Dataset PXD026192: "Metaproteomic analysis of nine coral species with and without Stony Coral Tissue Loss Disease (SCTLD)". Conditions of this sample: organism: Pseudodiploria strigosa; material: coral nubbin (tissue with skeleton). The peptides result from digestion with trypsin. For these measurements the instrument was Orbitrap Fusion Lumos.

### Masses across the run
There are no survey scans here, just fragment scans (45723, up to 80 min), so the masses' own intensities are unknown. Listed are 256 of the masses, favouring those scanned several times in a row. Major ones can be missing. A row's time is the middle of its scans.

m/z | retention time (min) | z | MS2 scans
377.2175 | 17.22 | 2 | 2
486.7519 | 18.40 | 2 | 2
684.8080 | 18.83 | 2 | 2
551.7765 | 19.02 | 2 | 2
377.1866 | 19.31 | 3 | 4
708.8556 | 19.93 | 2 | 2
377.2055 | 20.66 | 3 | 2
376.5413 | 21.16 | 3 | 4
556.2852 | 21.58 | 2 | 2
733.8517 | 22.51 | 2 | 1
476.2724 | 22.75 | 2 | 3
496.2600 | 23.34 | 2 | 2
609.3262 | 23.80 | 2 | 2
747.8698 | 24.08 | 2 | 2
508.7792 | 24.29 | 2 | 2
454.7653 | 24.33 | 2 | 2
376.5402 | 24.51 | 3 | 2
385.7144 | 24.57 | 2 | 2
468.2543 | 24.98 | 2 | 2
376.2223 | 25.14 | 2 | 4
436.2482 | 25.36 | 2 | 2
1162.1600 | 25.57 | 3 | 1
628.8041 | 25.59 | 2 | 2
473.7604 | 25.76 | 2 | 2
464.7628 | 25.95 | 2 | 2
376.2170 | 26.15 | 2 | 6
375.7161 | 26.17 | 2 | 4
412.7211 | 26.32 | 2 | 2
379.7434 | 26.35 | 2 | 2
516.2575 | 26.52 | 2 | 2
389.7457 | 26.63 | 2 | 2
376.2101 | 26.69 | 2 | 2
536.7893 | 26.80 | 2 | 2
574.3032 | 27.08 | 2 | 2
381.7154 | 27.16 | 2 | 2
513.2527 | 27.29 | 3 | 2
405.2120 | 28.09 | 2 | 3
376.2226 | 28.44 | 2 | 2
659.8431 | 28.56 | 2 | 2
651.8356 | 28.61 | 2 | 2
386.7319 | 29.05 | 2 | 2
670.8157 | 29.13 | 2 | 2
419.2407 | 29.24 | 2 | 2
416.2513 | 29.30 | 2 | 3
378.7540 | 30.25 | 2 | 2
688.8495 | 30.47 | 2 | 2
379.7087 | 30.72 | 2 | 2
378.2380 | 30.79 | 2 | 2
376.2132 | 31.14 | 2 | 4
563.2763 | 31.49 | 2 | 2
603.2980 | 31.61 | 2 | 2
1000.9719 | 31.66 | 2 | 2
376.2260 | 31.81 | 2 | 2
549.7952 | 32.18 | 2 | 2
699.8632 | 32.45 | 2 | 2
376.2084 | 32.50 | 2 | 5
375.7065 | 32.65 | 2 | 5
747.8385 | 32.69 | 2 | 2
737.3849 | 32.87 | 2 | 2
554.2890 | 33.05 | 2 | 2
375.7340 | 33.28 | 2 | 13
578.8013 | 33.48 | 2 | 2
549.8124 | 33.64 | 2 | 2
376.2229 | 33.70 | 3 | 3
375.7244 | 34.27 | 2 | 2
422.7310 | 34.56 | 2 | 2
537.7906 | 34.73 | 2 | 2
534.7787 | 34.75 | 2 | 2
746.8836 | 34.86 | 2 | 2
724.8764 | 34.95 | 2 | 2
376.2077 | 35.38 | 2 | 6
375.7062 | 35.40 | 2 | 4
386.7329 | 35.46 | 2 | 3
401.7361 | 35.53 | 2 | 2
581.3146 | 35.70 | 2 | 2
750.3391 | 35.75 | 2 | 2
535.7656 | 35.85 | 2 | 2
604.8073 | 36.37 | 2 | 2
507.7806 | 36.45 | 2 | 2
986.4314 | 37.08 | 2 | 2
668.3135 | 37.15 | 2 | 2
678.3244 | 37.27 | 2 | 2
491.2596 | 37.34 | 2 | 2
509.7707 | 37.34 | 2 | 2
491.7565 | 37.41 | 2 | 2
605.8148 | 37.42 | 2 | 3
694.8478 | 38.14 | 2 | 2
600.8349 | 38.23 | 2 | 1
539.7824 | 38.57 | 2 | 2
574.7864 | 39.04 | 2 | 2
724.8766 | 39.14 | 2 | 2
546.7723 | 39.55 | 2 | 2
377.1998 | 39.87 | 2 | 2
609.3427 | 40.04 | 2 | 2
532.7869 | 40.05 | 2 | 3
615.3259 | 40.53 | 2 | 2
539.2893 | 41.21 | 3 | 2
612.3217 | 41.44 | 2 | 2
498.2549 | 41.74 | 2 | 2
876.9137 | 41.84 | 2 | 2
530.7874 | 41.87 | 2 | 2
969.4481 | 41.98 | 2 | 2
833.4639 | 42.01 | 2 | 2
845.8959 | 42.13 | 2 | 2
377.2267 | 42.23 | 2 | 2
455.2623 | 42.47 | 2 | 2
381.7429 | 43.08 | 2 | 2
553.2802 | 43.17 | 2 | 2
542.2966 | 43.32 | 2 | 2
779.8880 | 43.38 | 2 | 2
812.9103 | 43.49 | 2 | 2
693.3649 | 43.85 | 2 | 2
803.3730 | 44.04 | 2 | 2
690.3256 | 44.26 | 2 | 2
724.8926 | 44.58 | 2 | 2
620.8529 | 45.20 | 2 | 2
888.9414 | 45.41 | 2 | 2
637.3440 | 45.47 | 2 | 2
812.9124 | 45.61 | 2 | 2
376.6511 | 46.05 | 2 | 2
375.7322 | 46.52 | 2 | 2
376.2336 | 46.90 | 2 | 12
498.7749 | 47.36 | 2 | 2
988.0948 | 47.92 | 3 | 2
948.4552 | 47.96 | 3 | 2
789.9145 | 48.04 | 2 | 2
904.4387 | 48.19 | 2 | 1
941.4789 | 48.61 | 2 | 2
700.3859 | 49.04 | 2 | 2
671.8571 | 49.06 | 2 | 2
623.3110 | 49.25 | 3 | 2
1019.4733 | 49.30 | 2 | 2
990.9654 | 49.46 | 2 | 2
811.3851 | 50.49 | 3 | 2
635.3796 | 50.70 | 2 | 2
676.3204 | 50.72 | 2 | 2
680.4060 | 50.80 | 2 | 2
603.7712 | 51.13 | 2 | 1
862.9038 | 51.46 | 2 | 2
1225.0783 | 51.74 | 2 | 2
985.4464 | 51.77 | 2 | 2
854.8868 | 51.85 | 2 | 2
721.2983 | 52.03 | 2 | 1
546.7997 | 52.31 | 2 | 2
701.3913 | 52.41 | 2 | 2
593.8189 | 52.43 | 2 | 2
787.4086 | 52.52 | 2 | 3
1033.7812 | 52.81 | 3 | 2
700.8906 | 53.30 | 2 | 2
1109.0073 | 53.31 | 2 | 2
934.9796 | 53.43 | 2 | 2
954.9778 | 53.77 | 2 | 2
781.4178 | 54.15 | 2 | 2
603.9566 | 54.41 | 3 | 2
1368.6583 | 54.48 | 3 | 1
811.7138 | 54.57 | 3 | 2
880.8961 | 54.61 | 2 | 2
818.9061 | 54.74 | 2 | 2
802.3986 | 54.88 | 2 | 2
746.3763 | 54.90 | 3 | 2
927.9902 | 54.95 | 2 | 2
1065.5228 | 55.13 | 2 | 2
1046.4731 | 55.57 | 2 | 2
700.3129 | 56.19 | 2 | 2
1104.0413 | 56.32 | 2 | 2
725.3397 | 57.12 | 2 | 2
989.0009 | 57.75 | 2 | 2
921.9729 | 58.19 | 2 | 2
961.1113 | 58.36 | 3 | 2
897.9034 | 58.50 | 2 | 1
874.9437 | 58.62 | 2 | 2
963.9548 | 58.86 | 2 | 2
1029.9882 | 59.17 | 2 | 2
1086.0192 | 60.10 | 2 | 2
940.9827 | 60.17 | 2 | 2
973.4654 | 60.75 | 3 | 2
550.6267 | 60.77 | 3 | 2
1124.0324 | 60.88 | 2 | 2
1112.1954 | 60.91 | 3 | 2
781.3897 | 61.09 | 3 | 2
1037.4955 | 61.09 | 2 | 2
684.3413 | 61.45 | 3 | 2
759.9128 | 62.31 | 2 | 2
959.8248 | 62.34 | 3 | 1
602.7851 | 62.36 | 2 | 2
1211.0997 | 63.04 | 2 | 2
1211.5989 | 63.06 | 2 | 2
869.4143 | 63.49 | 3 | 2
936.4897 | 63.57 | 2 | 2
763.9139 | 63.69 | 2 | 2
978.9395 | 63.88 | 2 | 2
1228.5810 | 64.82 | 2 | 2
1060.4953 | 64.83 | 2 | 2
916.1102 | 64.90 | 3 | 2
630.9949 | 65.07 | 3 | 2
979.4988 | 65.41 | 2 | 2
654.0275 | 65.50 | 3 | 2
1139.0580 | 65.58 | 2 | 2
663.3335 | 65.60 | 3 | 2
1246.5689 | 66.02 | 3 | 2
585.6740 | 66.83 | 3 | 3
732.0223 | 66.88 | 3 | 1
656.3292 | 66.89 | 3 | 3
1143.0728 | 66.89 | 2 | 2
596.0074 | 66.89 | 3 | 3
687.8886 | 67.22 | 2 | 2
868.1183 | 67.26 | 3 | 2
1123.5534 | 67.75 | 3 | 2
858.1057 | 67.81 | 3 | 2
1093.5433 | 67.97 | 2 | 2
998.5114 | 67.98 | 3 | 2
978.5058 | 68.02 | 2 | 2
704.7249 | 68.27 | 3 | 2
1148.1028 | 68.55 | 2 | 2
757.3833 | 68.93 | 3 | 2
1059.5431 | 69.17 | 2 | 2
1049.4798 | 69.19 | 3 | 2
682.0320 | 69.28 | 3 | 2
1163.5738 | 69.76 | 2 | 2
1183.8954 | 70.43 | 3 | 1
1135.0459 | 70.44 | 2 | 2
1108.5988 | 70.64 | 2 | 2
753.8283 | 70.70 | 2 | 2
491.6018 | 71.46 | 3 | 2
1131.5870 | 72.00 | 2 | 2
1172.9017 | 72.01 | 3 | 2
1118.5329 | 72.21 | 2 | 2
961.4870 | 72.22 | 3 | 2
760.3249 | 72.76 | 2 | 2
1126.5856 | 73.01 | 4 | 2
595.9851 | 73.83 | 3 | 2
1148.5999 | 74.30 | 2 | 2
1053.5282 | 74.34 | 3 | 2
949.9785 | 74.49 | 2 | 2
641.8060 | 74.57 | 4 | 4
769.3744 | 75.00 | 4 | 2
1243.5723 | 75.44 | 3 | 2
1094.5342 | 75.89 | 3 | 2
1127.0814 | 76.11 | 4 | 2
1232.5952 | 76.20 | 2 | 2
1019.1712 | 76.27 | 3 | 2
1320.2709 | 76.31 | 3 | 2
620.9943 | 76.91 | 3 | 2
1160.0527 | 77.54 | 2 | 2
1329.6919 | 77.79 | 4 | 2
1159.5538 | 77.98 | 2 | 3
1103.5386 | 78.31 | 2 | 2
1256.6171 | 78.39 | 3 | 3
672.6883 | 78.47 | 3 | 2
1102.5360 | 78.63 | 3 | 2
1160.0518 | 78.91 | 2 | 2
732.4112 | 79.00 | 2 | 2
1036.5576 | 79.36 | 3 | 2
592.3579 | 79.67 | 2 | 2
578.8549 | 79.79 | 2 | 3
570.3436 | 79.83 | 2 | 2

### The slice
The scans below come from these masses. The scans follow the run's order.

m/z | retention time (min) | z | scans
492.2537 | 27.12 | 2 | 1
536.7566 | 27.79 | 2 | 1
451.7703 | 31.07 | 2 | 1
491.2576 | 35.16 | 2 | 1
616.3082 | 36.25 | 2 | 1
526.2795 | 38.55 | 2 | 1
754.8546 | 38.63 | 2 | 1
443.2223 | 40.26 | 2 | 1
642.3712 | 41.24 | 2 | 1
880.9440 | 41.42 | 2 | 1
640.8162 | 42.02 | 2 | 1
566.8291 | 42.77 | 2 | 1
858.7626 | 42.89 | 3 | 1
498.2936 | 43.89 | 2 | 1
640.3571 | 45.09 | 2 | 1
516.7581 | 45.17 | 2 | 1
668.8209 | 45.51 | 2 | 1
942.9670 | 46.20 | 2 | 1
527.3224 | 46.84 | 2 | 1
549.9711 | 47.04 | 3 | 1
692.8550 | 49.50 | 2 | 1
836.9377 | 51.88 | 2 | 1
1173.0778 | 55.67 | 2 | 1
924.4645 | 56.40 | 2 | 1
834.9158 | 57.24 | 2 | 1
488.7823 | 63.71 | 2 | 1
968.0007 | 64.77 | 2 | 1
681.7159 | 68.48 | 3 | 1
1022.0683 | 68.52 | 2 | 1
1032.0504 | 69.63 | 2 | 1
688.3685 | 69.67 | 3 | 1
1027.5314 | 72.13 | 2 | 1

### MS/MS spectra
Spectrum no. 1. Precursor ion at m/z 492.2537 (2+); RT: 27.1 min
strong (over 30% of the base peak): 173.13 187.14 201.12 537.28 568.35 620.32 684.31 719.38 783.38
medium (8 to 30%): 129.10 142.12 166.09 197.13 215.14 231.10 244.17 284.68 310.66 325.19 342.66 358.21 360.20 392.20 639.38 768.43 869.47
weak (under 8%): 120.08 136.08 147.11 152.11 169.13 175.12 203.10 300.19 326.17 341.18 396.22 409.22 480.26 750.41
Annotated peaks:
120.08,F immonium
173.13,a2
175.12,y1
201.12,b2
300.19,b3
310.66,y6-CH4SO^2+
342.66,y6^2+
360.20,y7-CH4SO^2+
392.20,y7^2+
409.22,y3
480.26,y4
537.28,y5
620.32,y6-CH4SO
684.31,y6
719.38,y7-CH4SO
783.38,y7
Sequences that fit: {"TVVM(ox)GASFR": "99%"}

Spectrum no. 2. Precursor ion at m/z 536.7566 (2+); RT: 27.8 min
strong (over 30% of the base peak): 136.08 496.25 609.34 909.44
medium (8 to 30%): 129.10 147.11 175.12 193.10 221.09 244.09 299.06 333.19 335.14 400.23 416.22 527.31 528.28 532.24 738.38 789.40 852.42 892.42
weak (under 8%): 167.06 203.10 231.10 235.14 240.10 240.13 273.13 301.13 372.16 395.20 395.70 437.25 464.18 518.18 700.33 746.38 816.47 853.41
Annotated peaks:
136.08,Y immonium
175.12,y1
193.10,a2
221.09,b2
244.09,internal-NE
333.19,y3
335.14,b3
464.18,b4
496.25,y4
609.34,y5
738.38,y6
852.42,y7
892.42,y8-NH3
909.44,y8
Sequences that fit: {"YGNELYGTR": "99%"}

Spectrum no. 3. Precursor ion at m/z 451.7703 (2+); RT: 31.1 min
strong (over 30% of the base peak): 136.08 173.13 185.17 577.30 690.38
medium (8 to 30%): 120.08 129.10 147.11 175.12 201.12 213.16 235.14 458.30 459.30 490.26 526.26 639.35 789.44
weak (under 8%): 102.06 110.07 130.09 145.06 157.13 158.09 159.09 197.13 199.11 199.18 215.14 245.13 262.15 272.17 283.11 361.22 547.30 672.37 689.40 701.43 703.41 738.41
Annotated peaks:
102.06,E immonium
158.09,y1-NH3
173.13,internal-IS-CO
175.12,y1
185.17,a2
201.12,internal-IS
213.16,b2
245.13,y2-NH3
262.15,y2
361.22,y3
490.26,y4
577.30,y5
672.37,y6-H2O
690.38,y6
789.44,y7
Sequences that fit: {"LVISEVSR": "99%"}

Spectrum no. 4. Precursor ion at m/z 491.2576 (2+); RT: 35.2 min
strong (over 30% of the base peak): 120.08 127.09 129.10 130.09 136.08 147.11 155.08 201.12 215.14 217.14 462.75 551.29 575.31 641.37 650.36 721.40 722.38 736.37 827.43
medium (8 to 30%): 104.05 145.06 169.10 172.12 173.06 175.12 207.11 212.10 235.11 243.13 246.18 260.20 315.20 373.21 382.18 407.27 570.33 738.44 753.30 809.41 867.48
Annotated peaks:
120.08,F immonium
127.09,a2
129.10,y1-H2O
130.09,y1-NH3
136.08,Y immonium
147.11,y1
155.08,b2
207.11,internal-AY-CO
212.10,b3
235.11,internal-AY
260.20,y2
382.18,internal-AYF
407.27,y3
462.75,y8^2+
570.33,y4
641.37,y5
827.43,y7
Sequences that fit: {"GPGEAYFIK": "99%"}

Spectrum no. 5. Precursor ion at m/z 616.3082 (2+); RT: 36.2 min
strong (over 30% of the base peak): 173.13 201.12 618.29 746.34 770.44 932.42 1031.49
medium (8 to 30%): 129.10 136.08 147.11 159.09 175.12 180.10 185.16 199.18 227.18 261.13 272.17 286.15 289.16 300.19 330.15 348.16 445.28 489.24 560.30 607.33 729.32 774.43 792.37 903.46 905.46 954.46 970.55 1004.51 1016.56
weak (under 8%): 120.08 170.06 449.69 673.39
Annotated peaks:
159.09,W immonium
173.13,a2
175.12,y1
201.12,b2
286.15,internal-VW
289.16,y2
300.19,b3
489.24,y4
618.29,y5
729.32,y6-NH3
746.34,y6
932.42,y7
1031.49,y8
Sequences that fit: {"SLVWQEAENR": "99%"}

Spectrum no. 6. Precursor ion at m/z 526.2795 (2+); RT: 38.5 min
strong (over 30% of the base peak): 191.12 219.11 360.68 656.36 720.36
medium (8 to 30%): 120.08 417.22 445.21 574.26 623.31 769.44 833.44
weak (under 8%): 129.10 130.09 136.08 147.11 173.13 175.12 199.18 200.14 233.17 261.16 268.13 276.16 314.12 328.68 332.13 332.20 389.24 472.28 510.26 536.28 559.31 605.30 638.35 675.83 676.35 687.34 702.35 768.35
Annotated peaks:
120.08,F immonium
129.10,y1-H2O
130.09,y1-NH3
147.11,y1
191.12,a2
219.11,b2
233.17,internal-FL-CO
261.16,internal-FL
276.16,y2
314.12,internal-PSM(ox)-H2O
328.68,y6-CH4SO^2+
332.13,internal-PSM(ox)
332.20,b3
360.68,y6^2+
389.24,y3
417.22,y7^2+
445.21,internal-LPSM(ox)
472.28,y4-CH4SO
536.28,y4
559.31,y5-CH4SO
574.26,internal-PSM(ox)IE
605.30,y5-H2O
623.31,y5
656.36,y6-CH4SO
702.35,y6-H2O
720.36,y6
769.44,y7-CH4SO
833.44,y7
Sequences that fit: {"AFLPSM(ox)IEK": "99%"}

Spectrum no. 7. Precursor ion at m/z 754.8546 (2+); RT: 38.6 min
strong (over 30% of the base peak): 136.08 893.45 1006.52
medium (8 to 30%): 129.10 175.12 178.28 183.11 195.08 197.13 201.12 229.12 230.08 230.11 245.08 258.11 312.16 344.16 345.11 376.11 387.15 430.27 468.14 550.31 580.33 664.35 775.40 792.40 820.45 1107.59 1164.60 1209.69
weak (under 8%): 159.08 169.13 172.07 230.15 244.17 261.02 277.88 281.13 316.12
Annotated peaks:
159.08,internal-GT
175.12,y1
230.08,b2
230.11,internal-TQ
344.16,internal-TQN
345.11,b3
550.31,y4
664.35,y5
792.40,y6
893.45,y7
1006.52,y8
1107.59,y9
1164.60,y10
Sequences that fit: {"DNDGTITQNEFVR": "99%"}

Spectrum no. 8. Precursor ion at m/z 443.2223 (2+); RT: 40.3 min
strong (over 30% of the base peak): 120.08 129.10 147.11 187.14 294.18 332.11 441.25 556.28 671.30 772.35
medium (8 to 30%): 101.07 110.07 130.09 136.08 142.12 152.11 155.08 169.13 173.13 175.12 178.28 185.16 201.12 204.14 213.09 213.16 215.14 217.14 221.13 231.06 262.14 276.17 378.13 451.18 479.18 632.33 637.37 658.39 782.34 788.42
Annotated peaks:
120.08,F immonium
129.10,y1-H2O
130.09,y1-NH3
147.11,y1
187.14,a2
215.14,b2
231.06,internal-DD
276.17,y2-H2O
294.18,y2
332.11,internal-TDD
378.13,internal-DDF
441.25,y3
479.18,internal-TDDF
556.28,y4
671.30,y5
772.35,y6
Sequences that fit: {"LTDDFFK": "99%"}

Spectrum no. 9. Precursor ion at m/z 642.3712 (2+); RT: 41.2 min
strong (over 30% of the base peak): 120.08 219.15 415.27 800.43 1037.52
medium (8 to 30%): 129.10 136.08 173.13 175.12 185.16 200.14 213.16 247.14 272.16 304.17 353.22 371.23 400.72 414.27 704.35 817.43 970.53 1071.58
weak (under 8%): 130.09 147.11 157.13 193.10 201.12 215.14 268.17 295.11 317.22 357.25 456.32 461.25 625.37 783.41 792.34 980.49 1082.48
Annotated peaks:
175.12,y1
185.16,a2
213.16,b2
272.16,internal-LTG
353.22,b4-H2O
371.23,b4
400.72,y7^2+
461.25,y4
783.41,y7-NH3
800.43,y7
970.53,y9
1071.58,y10
Sequences that fit: {"VLTGIPLETGQR": "99%"}
Probably co-isolated: FVGYLEEEAVK/2 at m/z 642.33, with y1 147.11, b2 247.14, b3 304.17, y3 317.22, y6 704.35, y7 817.43, y8 980.49, y9 1037.52

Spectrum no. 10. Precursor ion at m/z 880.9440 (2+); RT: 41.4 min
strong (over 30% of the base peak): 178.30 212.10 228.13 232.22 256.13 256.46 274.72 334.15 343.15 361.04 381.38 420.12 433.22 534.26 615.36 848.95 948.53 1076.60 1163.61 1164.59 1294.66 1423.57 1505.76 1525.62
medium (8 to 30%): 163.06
Annotated peaks:
212.10,internal-PN
228.13,a3
256.13,b3
343.15,internal-PNM
615.36,y6
948.53,y9
1076.60,y10
1163.61,y11
1294.66,y12
1505.76,y14
Sequences that fit: {"PASPNMSQGYLAQVAAR": "45%", "PASPNMSQGYIAQVAAR": "45%"}

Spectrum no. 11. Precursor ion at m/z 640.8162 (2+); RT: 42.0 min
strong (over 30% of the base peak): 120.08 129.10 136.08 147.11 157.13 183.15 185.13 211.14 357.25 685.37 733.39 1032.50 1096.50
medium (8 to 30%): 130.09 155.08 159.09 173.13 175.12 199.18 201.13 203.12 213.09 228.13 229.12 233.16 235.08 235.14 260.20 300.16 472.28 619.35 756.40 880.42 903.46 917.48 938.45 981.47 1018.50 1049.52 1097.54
Annotated peaks:
120.08,F immonium
129.10,y1-H2O
130.09,y1-NH3
147.11,y1
157.13,a2
183.15,internal-PI-CO
185.13,b2
201.13,internal-LD-CO
211.14,internal-PI
213.09,internal-DP
229.12,internal-LD
260.20,y2
300.16,b3
357.25,y3
472.28,y4
619.35,y5
733.39,y6
880.42,y7
917.48,y8-CH4SO
981.47,y8
1032.50,y9-CH4SO
1096.50,y9
Sequences that fit: {"ALDTM(ox)NFDPIK": "99%"}

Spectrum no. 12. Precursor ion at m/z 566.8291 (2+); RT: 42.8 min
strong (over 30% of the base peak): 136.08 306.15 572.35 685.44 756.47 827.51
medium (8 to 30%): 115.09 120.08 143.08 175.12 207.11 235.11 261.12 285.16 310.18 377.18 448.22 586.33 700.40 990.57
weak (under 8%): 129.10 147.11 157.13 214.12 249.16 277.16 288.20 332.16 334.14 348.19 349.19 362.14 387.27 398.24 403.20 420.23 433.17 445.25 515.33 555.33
Annotated peaks:
115.09,a2
136.08,Y immonium
143.08,b2
175.12,y1
207.11,internal-AY-CO
235.11,internal-AY
288.20,y2
306.15,b3
349.19,a4
377.18,b4
387.27,y3
398.24,internal-VAQV
420.23,a5
448.22,b5
515.33,y4
685.44,y6
756.47,y7
827.51,y8
990.57,y9
Sequences that fit: {"AAYAAVAQVLR": "99%"}

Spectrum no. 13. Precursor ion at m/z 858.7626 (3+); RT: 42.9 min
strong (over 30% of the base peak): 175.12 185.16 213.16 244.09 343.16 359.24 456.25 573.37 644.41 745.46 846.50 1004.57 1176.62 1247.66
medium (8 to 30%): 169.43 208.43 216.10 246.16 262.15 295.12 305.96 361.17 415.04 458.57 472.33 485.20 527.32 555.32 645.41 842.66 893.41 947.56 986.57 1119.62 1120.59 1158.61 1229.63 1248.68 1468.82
Annotated peaks:
175.12,y1
185.16,a2
213.16,b2
216.10,internal-NT
244.09,internal-QD
246.16,y2
343.16,internal-VQD
359.24,y3
456.25,b4
472.33,y4
527.32,a5
555.32,b5
573.37,y5
644.41,y6
745.46,y7
846.50,y8
947.56,y9
986.57,y10-H2O
1004.57,y10
1119.62,y11
1158.61,y12-H2O
1176.62,y12
1229.63,y13-H2O
1247.66,y13
Sequences that fit: {"LVQDVANNTNEEAGDGTTTATILAR": "99%"}

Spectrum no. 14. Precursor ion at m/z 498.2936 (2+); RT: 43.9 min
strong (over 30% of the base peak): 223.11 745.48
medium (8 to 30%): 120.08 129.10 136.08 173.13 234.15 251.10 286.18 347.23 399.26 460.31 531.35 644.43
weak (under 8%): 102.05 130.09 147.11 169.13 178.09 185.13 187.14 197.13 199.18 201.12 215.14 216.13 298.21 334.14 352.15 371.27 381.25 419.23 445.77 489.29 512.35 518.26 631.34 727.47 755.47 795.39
Annotated peaks:
129.10,y1-H2O
130.09,y1-NH3
136.08,Y immonium
147.11,y1
173.13,internal-LS-CO
185.13,internal-LA
187.14,internal-TL-CO
197.13,internal-TL-H2O
201.12,internal-LS
215.14,internal-TL
216.13,y2-H2O
223.11,a2
234.15,y2
251.10,b2
286.18,internal-TLA
298.21,internal-LAL
334.14,b3-H2O
347.23,y3
352.15,b3
399.26,internal-TLAL
445.77,y8-H2O^2+
460.31,y4
489.29,parent-H2O^2+
518.26,b5-H2O
531.35,y5
631.34,b6-H2O
644.43,y6
727.47,y7-H2O
745.48,y7
Sequences that fit: {"SYTLALLSK": "99%"}

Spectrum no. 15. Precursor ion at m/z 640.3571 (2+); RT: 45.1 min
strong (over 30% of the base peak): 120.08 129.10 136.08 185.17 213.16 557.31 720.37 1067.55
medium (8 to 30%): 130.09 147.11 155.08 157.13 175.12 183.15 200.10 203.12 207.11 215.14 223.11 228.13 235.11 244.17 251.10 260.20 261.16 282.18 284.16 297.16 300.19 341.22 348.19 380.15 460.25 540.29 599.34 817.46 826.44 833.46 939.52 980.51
Annotated peaks:
120.08,F immonium
129.10,y1-H2O
130.09,y1-NH3
136.08,Y immonium
147.11,y1
185.17,a2
200.10,internal-AQ
207.11,internal-SF-CO
213.16,b2
235.11,internal-SF
261.16,y2
282.18,b3-H2O
297.16,internal-PAQ
300.19,b3
348.19,internal-SFL
460.25,y4
540.29,y5-NH3
557.31,y5
720.37,y6
833.46,y7
980.51,y8
1067.55,y9
Sequences that fit: {"LVSFLYPAQNK": "99%"}

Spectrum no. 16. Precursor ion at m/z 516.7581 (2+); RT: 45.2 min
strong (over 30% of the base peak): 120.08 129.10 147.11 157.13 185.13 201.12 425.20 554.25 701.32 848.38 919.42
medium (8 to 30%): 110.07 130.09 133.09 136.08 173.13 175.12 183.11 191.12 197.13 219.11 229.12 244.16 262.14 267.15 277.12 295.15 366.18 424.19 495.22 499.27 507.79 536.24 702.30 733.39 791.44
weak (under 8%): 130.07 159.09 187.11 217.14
Annotated peaks:
120.08,F immonium
129.10,y1-H2O
130.09,y1-NH3
136.08,Y immonium
147.11,y1
157.13,a2
185.13,b2
191.12,internal-AF-CO
219.11,internal-AF
262.14,y2
267.15,internal-FF-CO
277.12,internal-FE
295.15,internal-FF
366.18,internal-AFF
424.19,internal-FFE
425.20,y3
495.22,internal-AFFE
536.24,y4-H2O
554.25,y4
701.32,y5
848.38,y6
919.42,y7
Sequences that fit: {"IAFFEYDK": "99%"}

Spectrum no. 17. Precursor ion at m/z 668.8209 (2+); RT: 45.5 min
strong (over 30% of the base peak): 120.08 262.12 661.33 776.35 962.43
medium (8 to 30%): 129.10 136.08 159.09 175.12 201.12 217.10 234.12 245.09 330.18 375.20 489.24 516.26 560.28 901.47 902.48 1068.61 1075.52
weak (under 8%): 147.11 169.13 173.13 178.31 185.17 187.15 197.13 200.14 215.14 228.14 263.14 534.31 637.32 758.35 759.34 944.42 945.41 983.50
Annotated peaks:
120.08,F immonium
159.09,W immonium
175.12,y1
200.14,internal-NI-CO
228.14,internal-NI
234.12,a2
245.09,b2-NH3
262.12,b2
375.20,b3
489.24,y4
560.28,y5
661.33,y6
776.35,y7
944.42,y8-H2O
945.41,y8-NH3
962.43,y8
1075.52,y9
Sequences that fit: {"FNIWDTAGQER": "99%"}

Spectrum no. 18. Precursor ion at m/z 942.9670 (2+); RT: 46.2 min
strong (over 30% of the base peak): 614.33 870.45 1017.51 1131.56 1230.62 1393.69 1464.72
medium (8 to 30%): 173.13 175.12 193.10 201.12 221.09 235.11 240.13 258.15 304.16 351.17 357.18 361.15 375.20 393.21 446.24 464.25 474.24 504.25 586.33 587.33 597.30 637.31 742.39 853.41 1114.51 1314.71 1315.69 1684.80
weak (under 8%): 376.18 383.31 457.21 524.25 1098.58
Annotated peaks:
173.13,a2
175.12,y1
193.10,internal-GY-CO
201.12,b2
221.09,internal-GY
235.11,internal-YA
240.13,b3-H2O
258.15,b3
304.16,y2
375.20,y3
446.24,y4
474.24,b5-H2O
597.30,y6-NH3
614.33,y6
637.31,b6-H2O
742.39,y7
853.41,y8-NH3
870.45,y8
1017.51,y9
1131.56,y10
1230.62,y11
1393.69,y12
1464.72,y13
1684.80,y15
Sequences that fit: {"SLGYAYVNFQQPAAAER": "99%"}

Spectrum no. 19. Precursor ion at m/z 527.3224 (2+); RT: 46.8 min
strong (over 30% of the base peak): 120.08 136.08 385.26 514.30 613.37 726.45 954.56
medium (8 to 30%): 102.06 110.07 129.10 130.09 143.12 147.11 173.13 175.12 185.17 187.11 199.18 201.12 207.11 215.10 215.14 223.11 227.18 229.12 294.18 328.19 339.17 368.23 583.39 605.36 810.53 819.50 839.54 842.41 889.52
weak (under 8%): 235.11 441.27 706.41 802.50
Annotated peaks:
102.06,E immonium
175.12,y1
187.11,a2
199.18,internal-IL-CO
201.12,internal-DI-CO
215.10,b2
227.18,internal-IL
229.12,internal-DI
328.19,b3
368.23,y3-NH3
385.26,y3
441.27,b4
514.30,y4
613.37,y5
726.45,y6
839.54,y7
954.56,y8
Sequences that fit: {"VDILVEPLR": "99%"}

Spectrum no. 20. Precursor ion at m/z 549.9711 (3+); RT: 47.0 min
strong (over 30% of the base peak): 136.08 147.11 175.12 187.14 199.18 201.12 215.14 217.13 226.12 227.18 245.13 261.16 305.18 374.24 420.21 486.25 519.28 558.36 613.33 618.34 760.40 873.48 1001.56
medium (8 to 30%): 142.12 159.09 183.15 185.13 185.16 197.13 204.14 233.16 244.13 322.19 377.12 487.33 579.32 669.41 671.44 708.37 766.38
Annotated peaks:
147.11,y1
187.14,a2
197.13,b2-H2O
215.14,b2
244.13,y2-NH3
261.16,y2
374.24,y3
487.33,y4
558.36,y5
671.44,y6
Sequences that fit: {"LTEEDKNFIALINK": "99%"}

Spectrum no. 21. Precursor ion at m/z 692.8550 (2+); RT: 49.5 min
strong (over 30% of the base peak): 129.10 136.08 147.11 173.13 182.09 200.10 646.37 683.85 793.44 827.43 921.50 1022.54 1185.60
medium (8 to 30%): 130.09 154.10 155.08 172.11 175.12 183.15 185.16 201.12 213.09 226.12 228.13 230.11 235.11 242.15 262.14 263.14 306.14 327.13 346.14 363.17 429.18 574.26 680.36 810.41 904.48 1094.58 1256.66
Annotated peaks:
136.08,Y immonium
172.11,a2
182.09,b2-H2O
200.10,b2
228.13,internal-GGL
230.11,internal-TQ
235.11,internal-AY
263.14,y2
346.14,b3-NH3
363.17,b3
574.26,b5-H2O
646.37,y6
683.85,parent-H2O^2+
793.44,y7
904.48,y8-NH3
921.50,y8
1022.54,y9
1185.60,y10
Sequences that fit: {"QAYTQFGGLRPF": "99%"}

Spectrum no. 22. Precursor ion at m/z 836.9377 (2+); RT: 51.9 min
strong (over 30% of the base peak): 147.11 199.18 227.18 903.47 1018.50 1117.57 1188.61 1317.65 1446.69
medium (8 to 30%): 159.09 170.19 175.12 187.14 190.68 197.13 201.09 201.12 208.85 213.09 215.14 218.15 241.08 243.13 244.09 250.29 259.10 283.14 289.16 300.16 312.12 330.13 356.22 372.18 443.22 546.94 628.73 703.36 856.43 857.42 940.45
Annotated peaks:
147.11,y1
199.18,a2
201.09,internal-EA
201.12,y2-NH3
215.14,internal-LE-CO
218.15,y2
227.18,b2
243.13,internal-LE
244.09,internal-NE
300.16,internal-EAV
330.13,internal-EEA
356.22,b3
703.36,y6
857.42,b8
903.47,y8
1018.50,y9
1117.57,y10
1188.61,y11
1317.65,y12
1446.69,y13
Sequences that fit: {"ILEEAVDSLNEEIAK": "99%"}

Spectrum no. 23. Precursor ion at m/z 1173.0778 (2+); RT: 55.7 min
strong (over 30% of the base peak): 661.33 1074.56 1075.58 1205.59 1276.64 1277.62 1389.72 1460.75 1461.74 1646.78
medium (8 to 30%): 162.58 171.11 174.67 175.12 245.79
Annotated peaks:
171.11,b2
175.12,y1
661.33,y6
1074.56,y11
1205.59,y12
1276.64,y13
1389.72,y14
1460.75,y15
1461.74,y15 13C
Sequences that fit: {"GLGLDENGEALAMGSGLVGQETAR": "90%"}

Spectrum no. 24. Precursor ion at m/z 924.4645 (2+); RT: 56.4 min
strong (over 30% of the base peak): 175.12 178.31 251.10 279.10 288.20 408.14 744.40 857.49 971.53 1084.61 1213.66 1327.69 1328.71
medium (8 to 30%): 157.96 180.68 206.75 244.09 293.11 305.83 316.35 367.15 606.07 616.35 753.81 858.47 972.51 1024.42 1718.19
Annotated peaks:
175.12,y1
244.09,internal-NE
251.10,a2
279.10,b2
288.20,y2
293.11,internal-YE
408.14,b3
616.35,y5
744.40,y6
857.49,y7
971.53,y8
1084.61,y9
1213.66,y10
1327.69,y11
Sequences that fit: {"DYEINELNIQVNDLR": "99%"}

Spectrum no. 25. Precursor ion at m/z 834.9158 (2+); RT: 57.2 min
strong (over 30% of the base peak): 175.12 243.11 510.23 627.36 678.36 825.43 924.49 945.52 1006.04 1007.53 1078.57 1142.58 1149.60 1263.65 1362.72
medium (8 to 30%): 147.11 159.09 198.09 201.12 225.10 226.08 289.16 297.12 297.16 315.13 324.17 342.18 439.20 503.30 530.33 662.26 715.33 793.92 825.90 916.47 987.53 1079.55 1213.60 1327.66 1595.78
Annotated peaks:
175.12,y1
225.10,b2-H2O
226.08,b2-NH3
243.11,b2
289.16,y2
324.17,b3-H2O
342.18,b3
439.20,b4-NH3
510.23,b5-NH3
678.36,y5
825.43,y6
825.90,parent-H2O^2+
924.49,y7
1007.53,y8-CH4SO
1078.57,y9-CH4SO
1142.58,y9
1149.60,y10-CH4SO
1213.60,y10
1263.65,y11-CH4SO
1327.66,y11
1362.72,y12-CH4SO
Sequences that fit: {"QNVNAAM(ox)VFEFLNR": "99%"}

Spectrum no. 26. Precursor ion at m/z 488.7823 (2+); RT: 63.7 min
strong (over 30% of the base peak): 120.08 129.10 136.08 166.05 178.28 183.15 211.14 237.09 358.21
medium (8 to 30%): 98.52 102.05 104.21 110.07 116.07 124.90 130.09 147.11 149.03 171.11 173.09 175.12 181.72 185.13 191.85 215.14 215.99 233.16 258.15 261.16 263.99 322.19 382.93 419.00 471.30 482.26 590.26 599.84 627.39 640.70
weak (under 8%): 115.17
Annotated peaks: no ion series assigned
Sequences that fit: unidentified

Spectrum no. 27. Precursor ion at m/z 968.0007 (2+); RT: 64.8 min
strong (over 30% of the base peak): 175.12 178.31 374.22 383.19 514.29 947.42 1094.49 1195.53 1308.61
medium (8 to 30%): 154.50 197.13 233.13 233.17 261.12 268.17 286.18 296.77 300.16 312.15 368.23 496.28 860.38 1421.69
Annotated peaks:
175.12,y1
197.13,b2-H2O
268.17,b3-H2O
286.18,b3
374.22,y3
496.28,b5-H2O
514.29,b5
860.38,y8
947.42,y9
1094.49,y10
1195.53,y11
1308.61,y12
1421.69,y13
Sequences that fit: {"LTALDLLTFSGAENDAQR": "99%"}

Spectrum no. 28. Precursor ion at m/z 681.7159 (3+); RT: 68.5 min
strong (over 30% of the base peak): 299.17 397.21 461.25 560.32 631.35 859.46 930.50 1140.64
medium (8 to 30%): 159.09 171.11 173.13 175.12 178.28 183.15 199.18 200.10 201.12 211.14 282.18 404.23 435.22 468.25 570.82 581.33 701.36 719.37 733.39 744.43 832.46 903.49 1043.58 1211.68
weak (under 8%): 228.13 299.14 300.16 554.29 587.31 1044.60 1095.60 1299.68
Annotated peaks:
171.11,b2
175.12,y1
183.15,internal-PL-CO
200.10,internal-AQ
211.14,internal-PL
228.13,internal-QV
282.18,internal-LAP
299.17,b3
300.16,internal-LAD
397.21,internal-PLAD
404.23,y4
435.22,internal-SSFL
461.25,y5
468.25,b5-NH3
554.29,b6-H2O
560.32,y6
570.82,y12^2+
581.33,internal-PLADLA
631.35,y7
701.36,b7-H2O
719.37,b7
744.43,y8
832.46,b8
859.46,y9
903.49,b9
930.50,y10
1043.58,y11
1140.64,y12
1211.68,y13
Sequences that fit: {"VAQVSSFLAPLADLAVGAASR": "99%"}

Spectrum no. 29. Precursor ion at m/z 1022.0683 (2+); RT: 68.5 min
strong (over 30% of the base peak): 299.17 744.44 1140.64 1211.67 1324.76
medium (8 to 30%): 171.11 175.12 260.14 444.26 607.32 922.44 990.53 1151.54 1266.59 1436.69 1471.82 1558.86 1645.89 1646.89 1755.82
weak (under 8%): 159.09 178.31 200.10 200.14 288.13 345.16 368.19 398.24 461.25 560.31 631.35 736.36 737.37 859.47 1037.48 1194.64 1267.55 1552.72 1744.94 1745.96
Same neutral mass as scan 28, at another charge and at about the same time. Recurring here: that scan's y1, y5, y6, y7, y8, y9, y12 and y13.
Annotated peaks:
171.11,b2
175.12,y1
200.10,internal-AQ
299.17,b3
461.25,y5
560.31,y6
631.35,y7
744.44,y8
859.47,y9
1140.64,y12
1194.64,y13-NH3
1211.67,y13
1324.76,y14
1471.82,y15
1558.86,y16
1645.89,y17
1646.89,y17 13C
Sequences that fit: {"VAQVSSFLAPLADLAVGAASR": "99%"}

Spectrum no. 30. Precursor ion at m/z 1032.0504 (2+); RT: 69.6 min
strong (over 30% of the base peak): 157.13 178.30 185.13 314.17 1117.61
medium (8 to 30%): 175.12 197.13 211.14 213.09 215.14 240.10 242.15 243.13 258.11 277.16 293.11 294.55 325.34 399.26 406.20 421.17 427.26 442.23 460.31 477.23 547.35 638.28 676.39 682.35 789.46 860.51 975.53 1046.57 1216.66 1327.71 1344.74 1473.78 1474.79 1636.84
Annotated peaks:
157.13,a2
185.13,b2
215.14,internal-LE-CO
240.10,internal-EQ-H2O
242.15,internal-VAA
243.13,internal-LE
258.11,internal-EQ
277.16,internal-IY
293.11,internal-YE
314.17,b3
399.26,a4
421.17,internal-YEQ
427.26,b4
460.31,y4
547.35,y5
676.39,y6
789.46,y7
860.51,y8
975.53,y9
1046.57,y10
1117.61,y11
1216.66,y12
1327.71,y13-NH3
1344.74,y13
1473.78,y14
1474.79,y14 13C
1636.84,y15
Sequences that fit: {"ALEIYEQVAADAIESSLLK": "99%"}

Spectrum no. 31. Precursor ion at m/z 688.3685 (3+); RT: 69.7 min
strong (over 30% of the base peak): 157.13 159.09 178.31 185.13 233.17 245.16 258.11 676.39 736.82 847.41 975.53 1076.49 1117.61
The same neutral mass as scan 30, in a different charge state and at about the same time. The peaks in common include that scan's b2, y6, y9 and y11.
Annotated peaks:
157.13,a2
185.13,b2
258.11,internal-EQ
676.39,y6
847.41,b7
975.53,y9
1117.61,y11
Sequences that fit: {"ALEIYEQVAADAIESSLLK": "90%"}

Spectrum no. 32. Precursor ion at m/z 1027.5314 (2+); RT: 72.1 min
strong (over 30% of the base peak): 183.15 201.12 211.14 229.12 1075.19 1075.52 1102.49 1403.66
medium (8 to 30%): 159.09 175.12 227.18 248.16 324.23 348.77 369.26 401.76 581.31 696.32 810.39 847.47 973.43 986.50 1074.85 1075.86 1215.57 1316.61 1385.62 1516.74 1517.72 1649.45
Annotated peaks:
159.09,W immonium
183.15,internal-PI-CO
201.12,a2
211.14,internal-PI
227.18,internal-II
229.12,b2
248.16,y2
324.23,internal-PII
581.31,y4
696.32,y5
810.39,y6
973.43,y7
1102.49,y8
1215.57,y9
1316.61,y10
1385.62,y11-H2O
1403.66,y11
1516.74,y12
Sequences that fit: {"DLVPIISTLEYNDWFTK": "99%"}

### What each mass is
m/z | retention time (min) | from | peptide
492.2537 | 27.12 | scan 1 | TVVM(ox)GASFR
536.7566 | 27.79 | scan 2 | YGNELYGTR
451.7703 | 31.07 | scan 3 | LVISEVSR
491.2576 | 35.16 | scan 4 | GPGEAYFIK
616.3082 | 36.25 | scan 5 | SLVWQEAENR
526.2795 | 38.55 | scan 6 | AFLPSM(ox)IEK
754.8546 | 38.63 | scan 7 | DNDGTITQNEFVR
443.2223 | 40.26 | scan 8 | LTDDFFK
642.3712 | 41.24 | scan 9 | VLTGIPLETGQR
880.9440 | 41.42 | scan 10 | PASPNMSQGYLAQVAAR (I or L uncertain)
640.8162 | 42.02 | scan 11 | ALDTM(ox)NFDPIK
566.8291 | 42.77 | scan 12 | AAYAAVAQVLR
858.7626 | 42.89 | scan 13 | LVQDVANNTNEEAGDGTTTATILAR
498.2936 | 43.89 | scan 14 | SYTLALLSK
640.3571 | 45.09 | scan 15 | LVSFLYPAQNK
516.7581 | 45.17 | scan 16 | IAFFEYDK
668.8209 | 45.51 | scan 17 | FNIWDTAGQER
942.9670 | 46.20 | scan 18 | SLGYAYVNFQQPAAAER
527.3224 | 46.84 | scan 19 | VDILVEPLR
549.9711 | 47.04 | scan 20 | LTEEDKNFIALINK
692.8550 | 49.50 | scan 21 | QAYTQFGGLRPF
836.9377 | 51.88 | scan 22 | ILEEAVDSLNEEIAK
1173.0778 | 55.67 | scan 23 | GLGLDENGEALAMGSGLVGQETAR
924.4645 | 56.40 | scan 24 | DYEINELNIQVNDLR
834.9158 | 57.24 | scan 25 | QNVNAAM(ox)VFEFLNR
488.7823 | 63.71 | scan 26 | unassigned
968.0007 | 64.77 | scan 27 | LTALDLLTFSGAENDAQR
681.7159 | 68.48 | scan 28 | VAQVSSFLAPLADLAVGAASR
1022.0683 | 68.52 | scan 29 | VAQVSSFLAPLADLAVGAASR
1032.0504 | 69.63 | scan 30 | ALEIYEQVAADAIESSLLK
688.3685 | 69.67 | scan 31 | ALEIYEQVAADAIESSLLK
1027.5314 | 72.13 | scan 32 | DLVPIISTLEYNDWFTK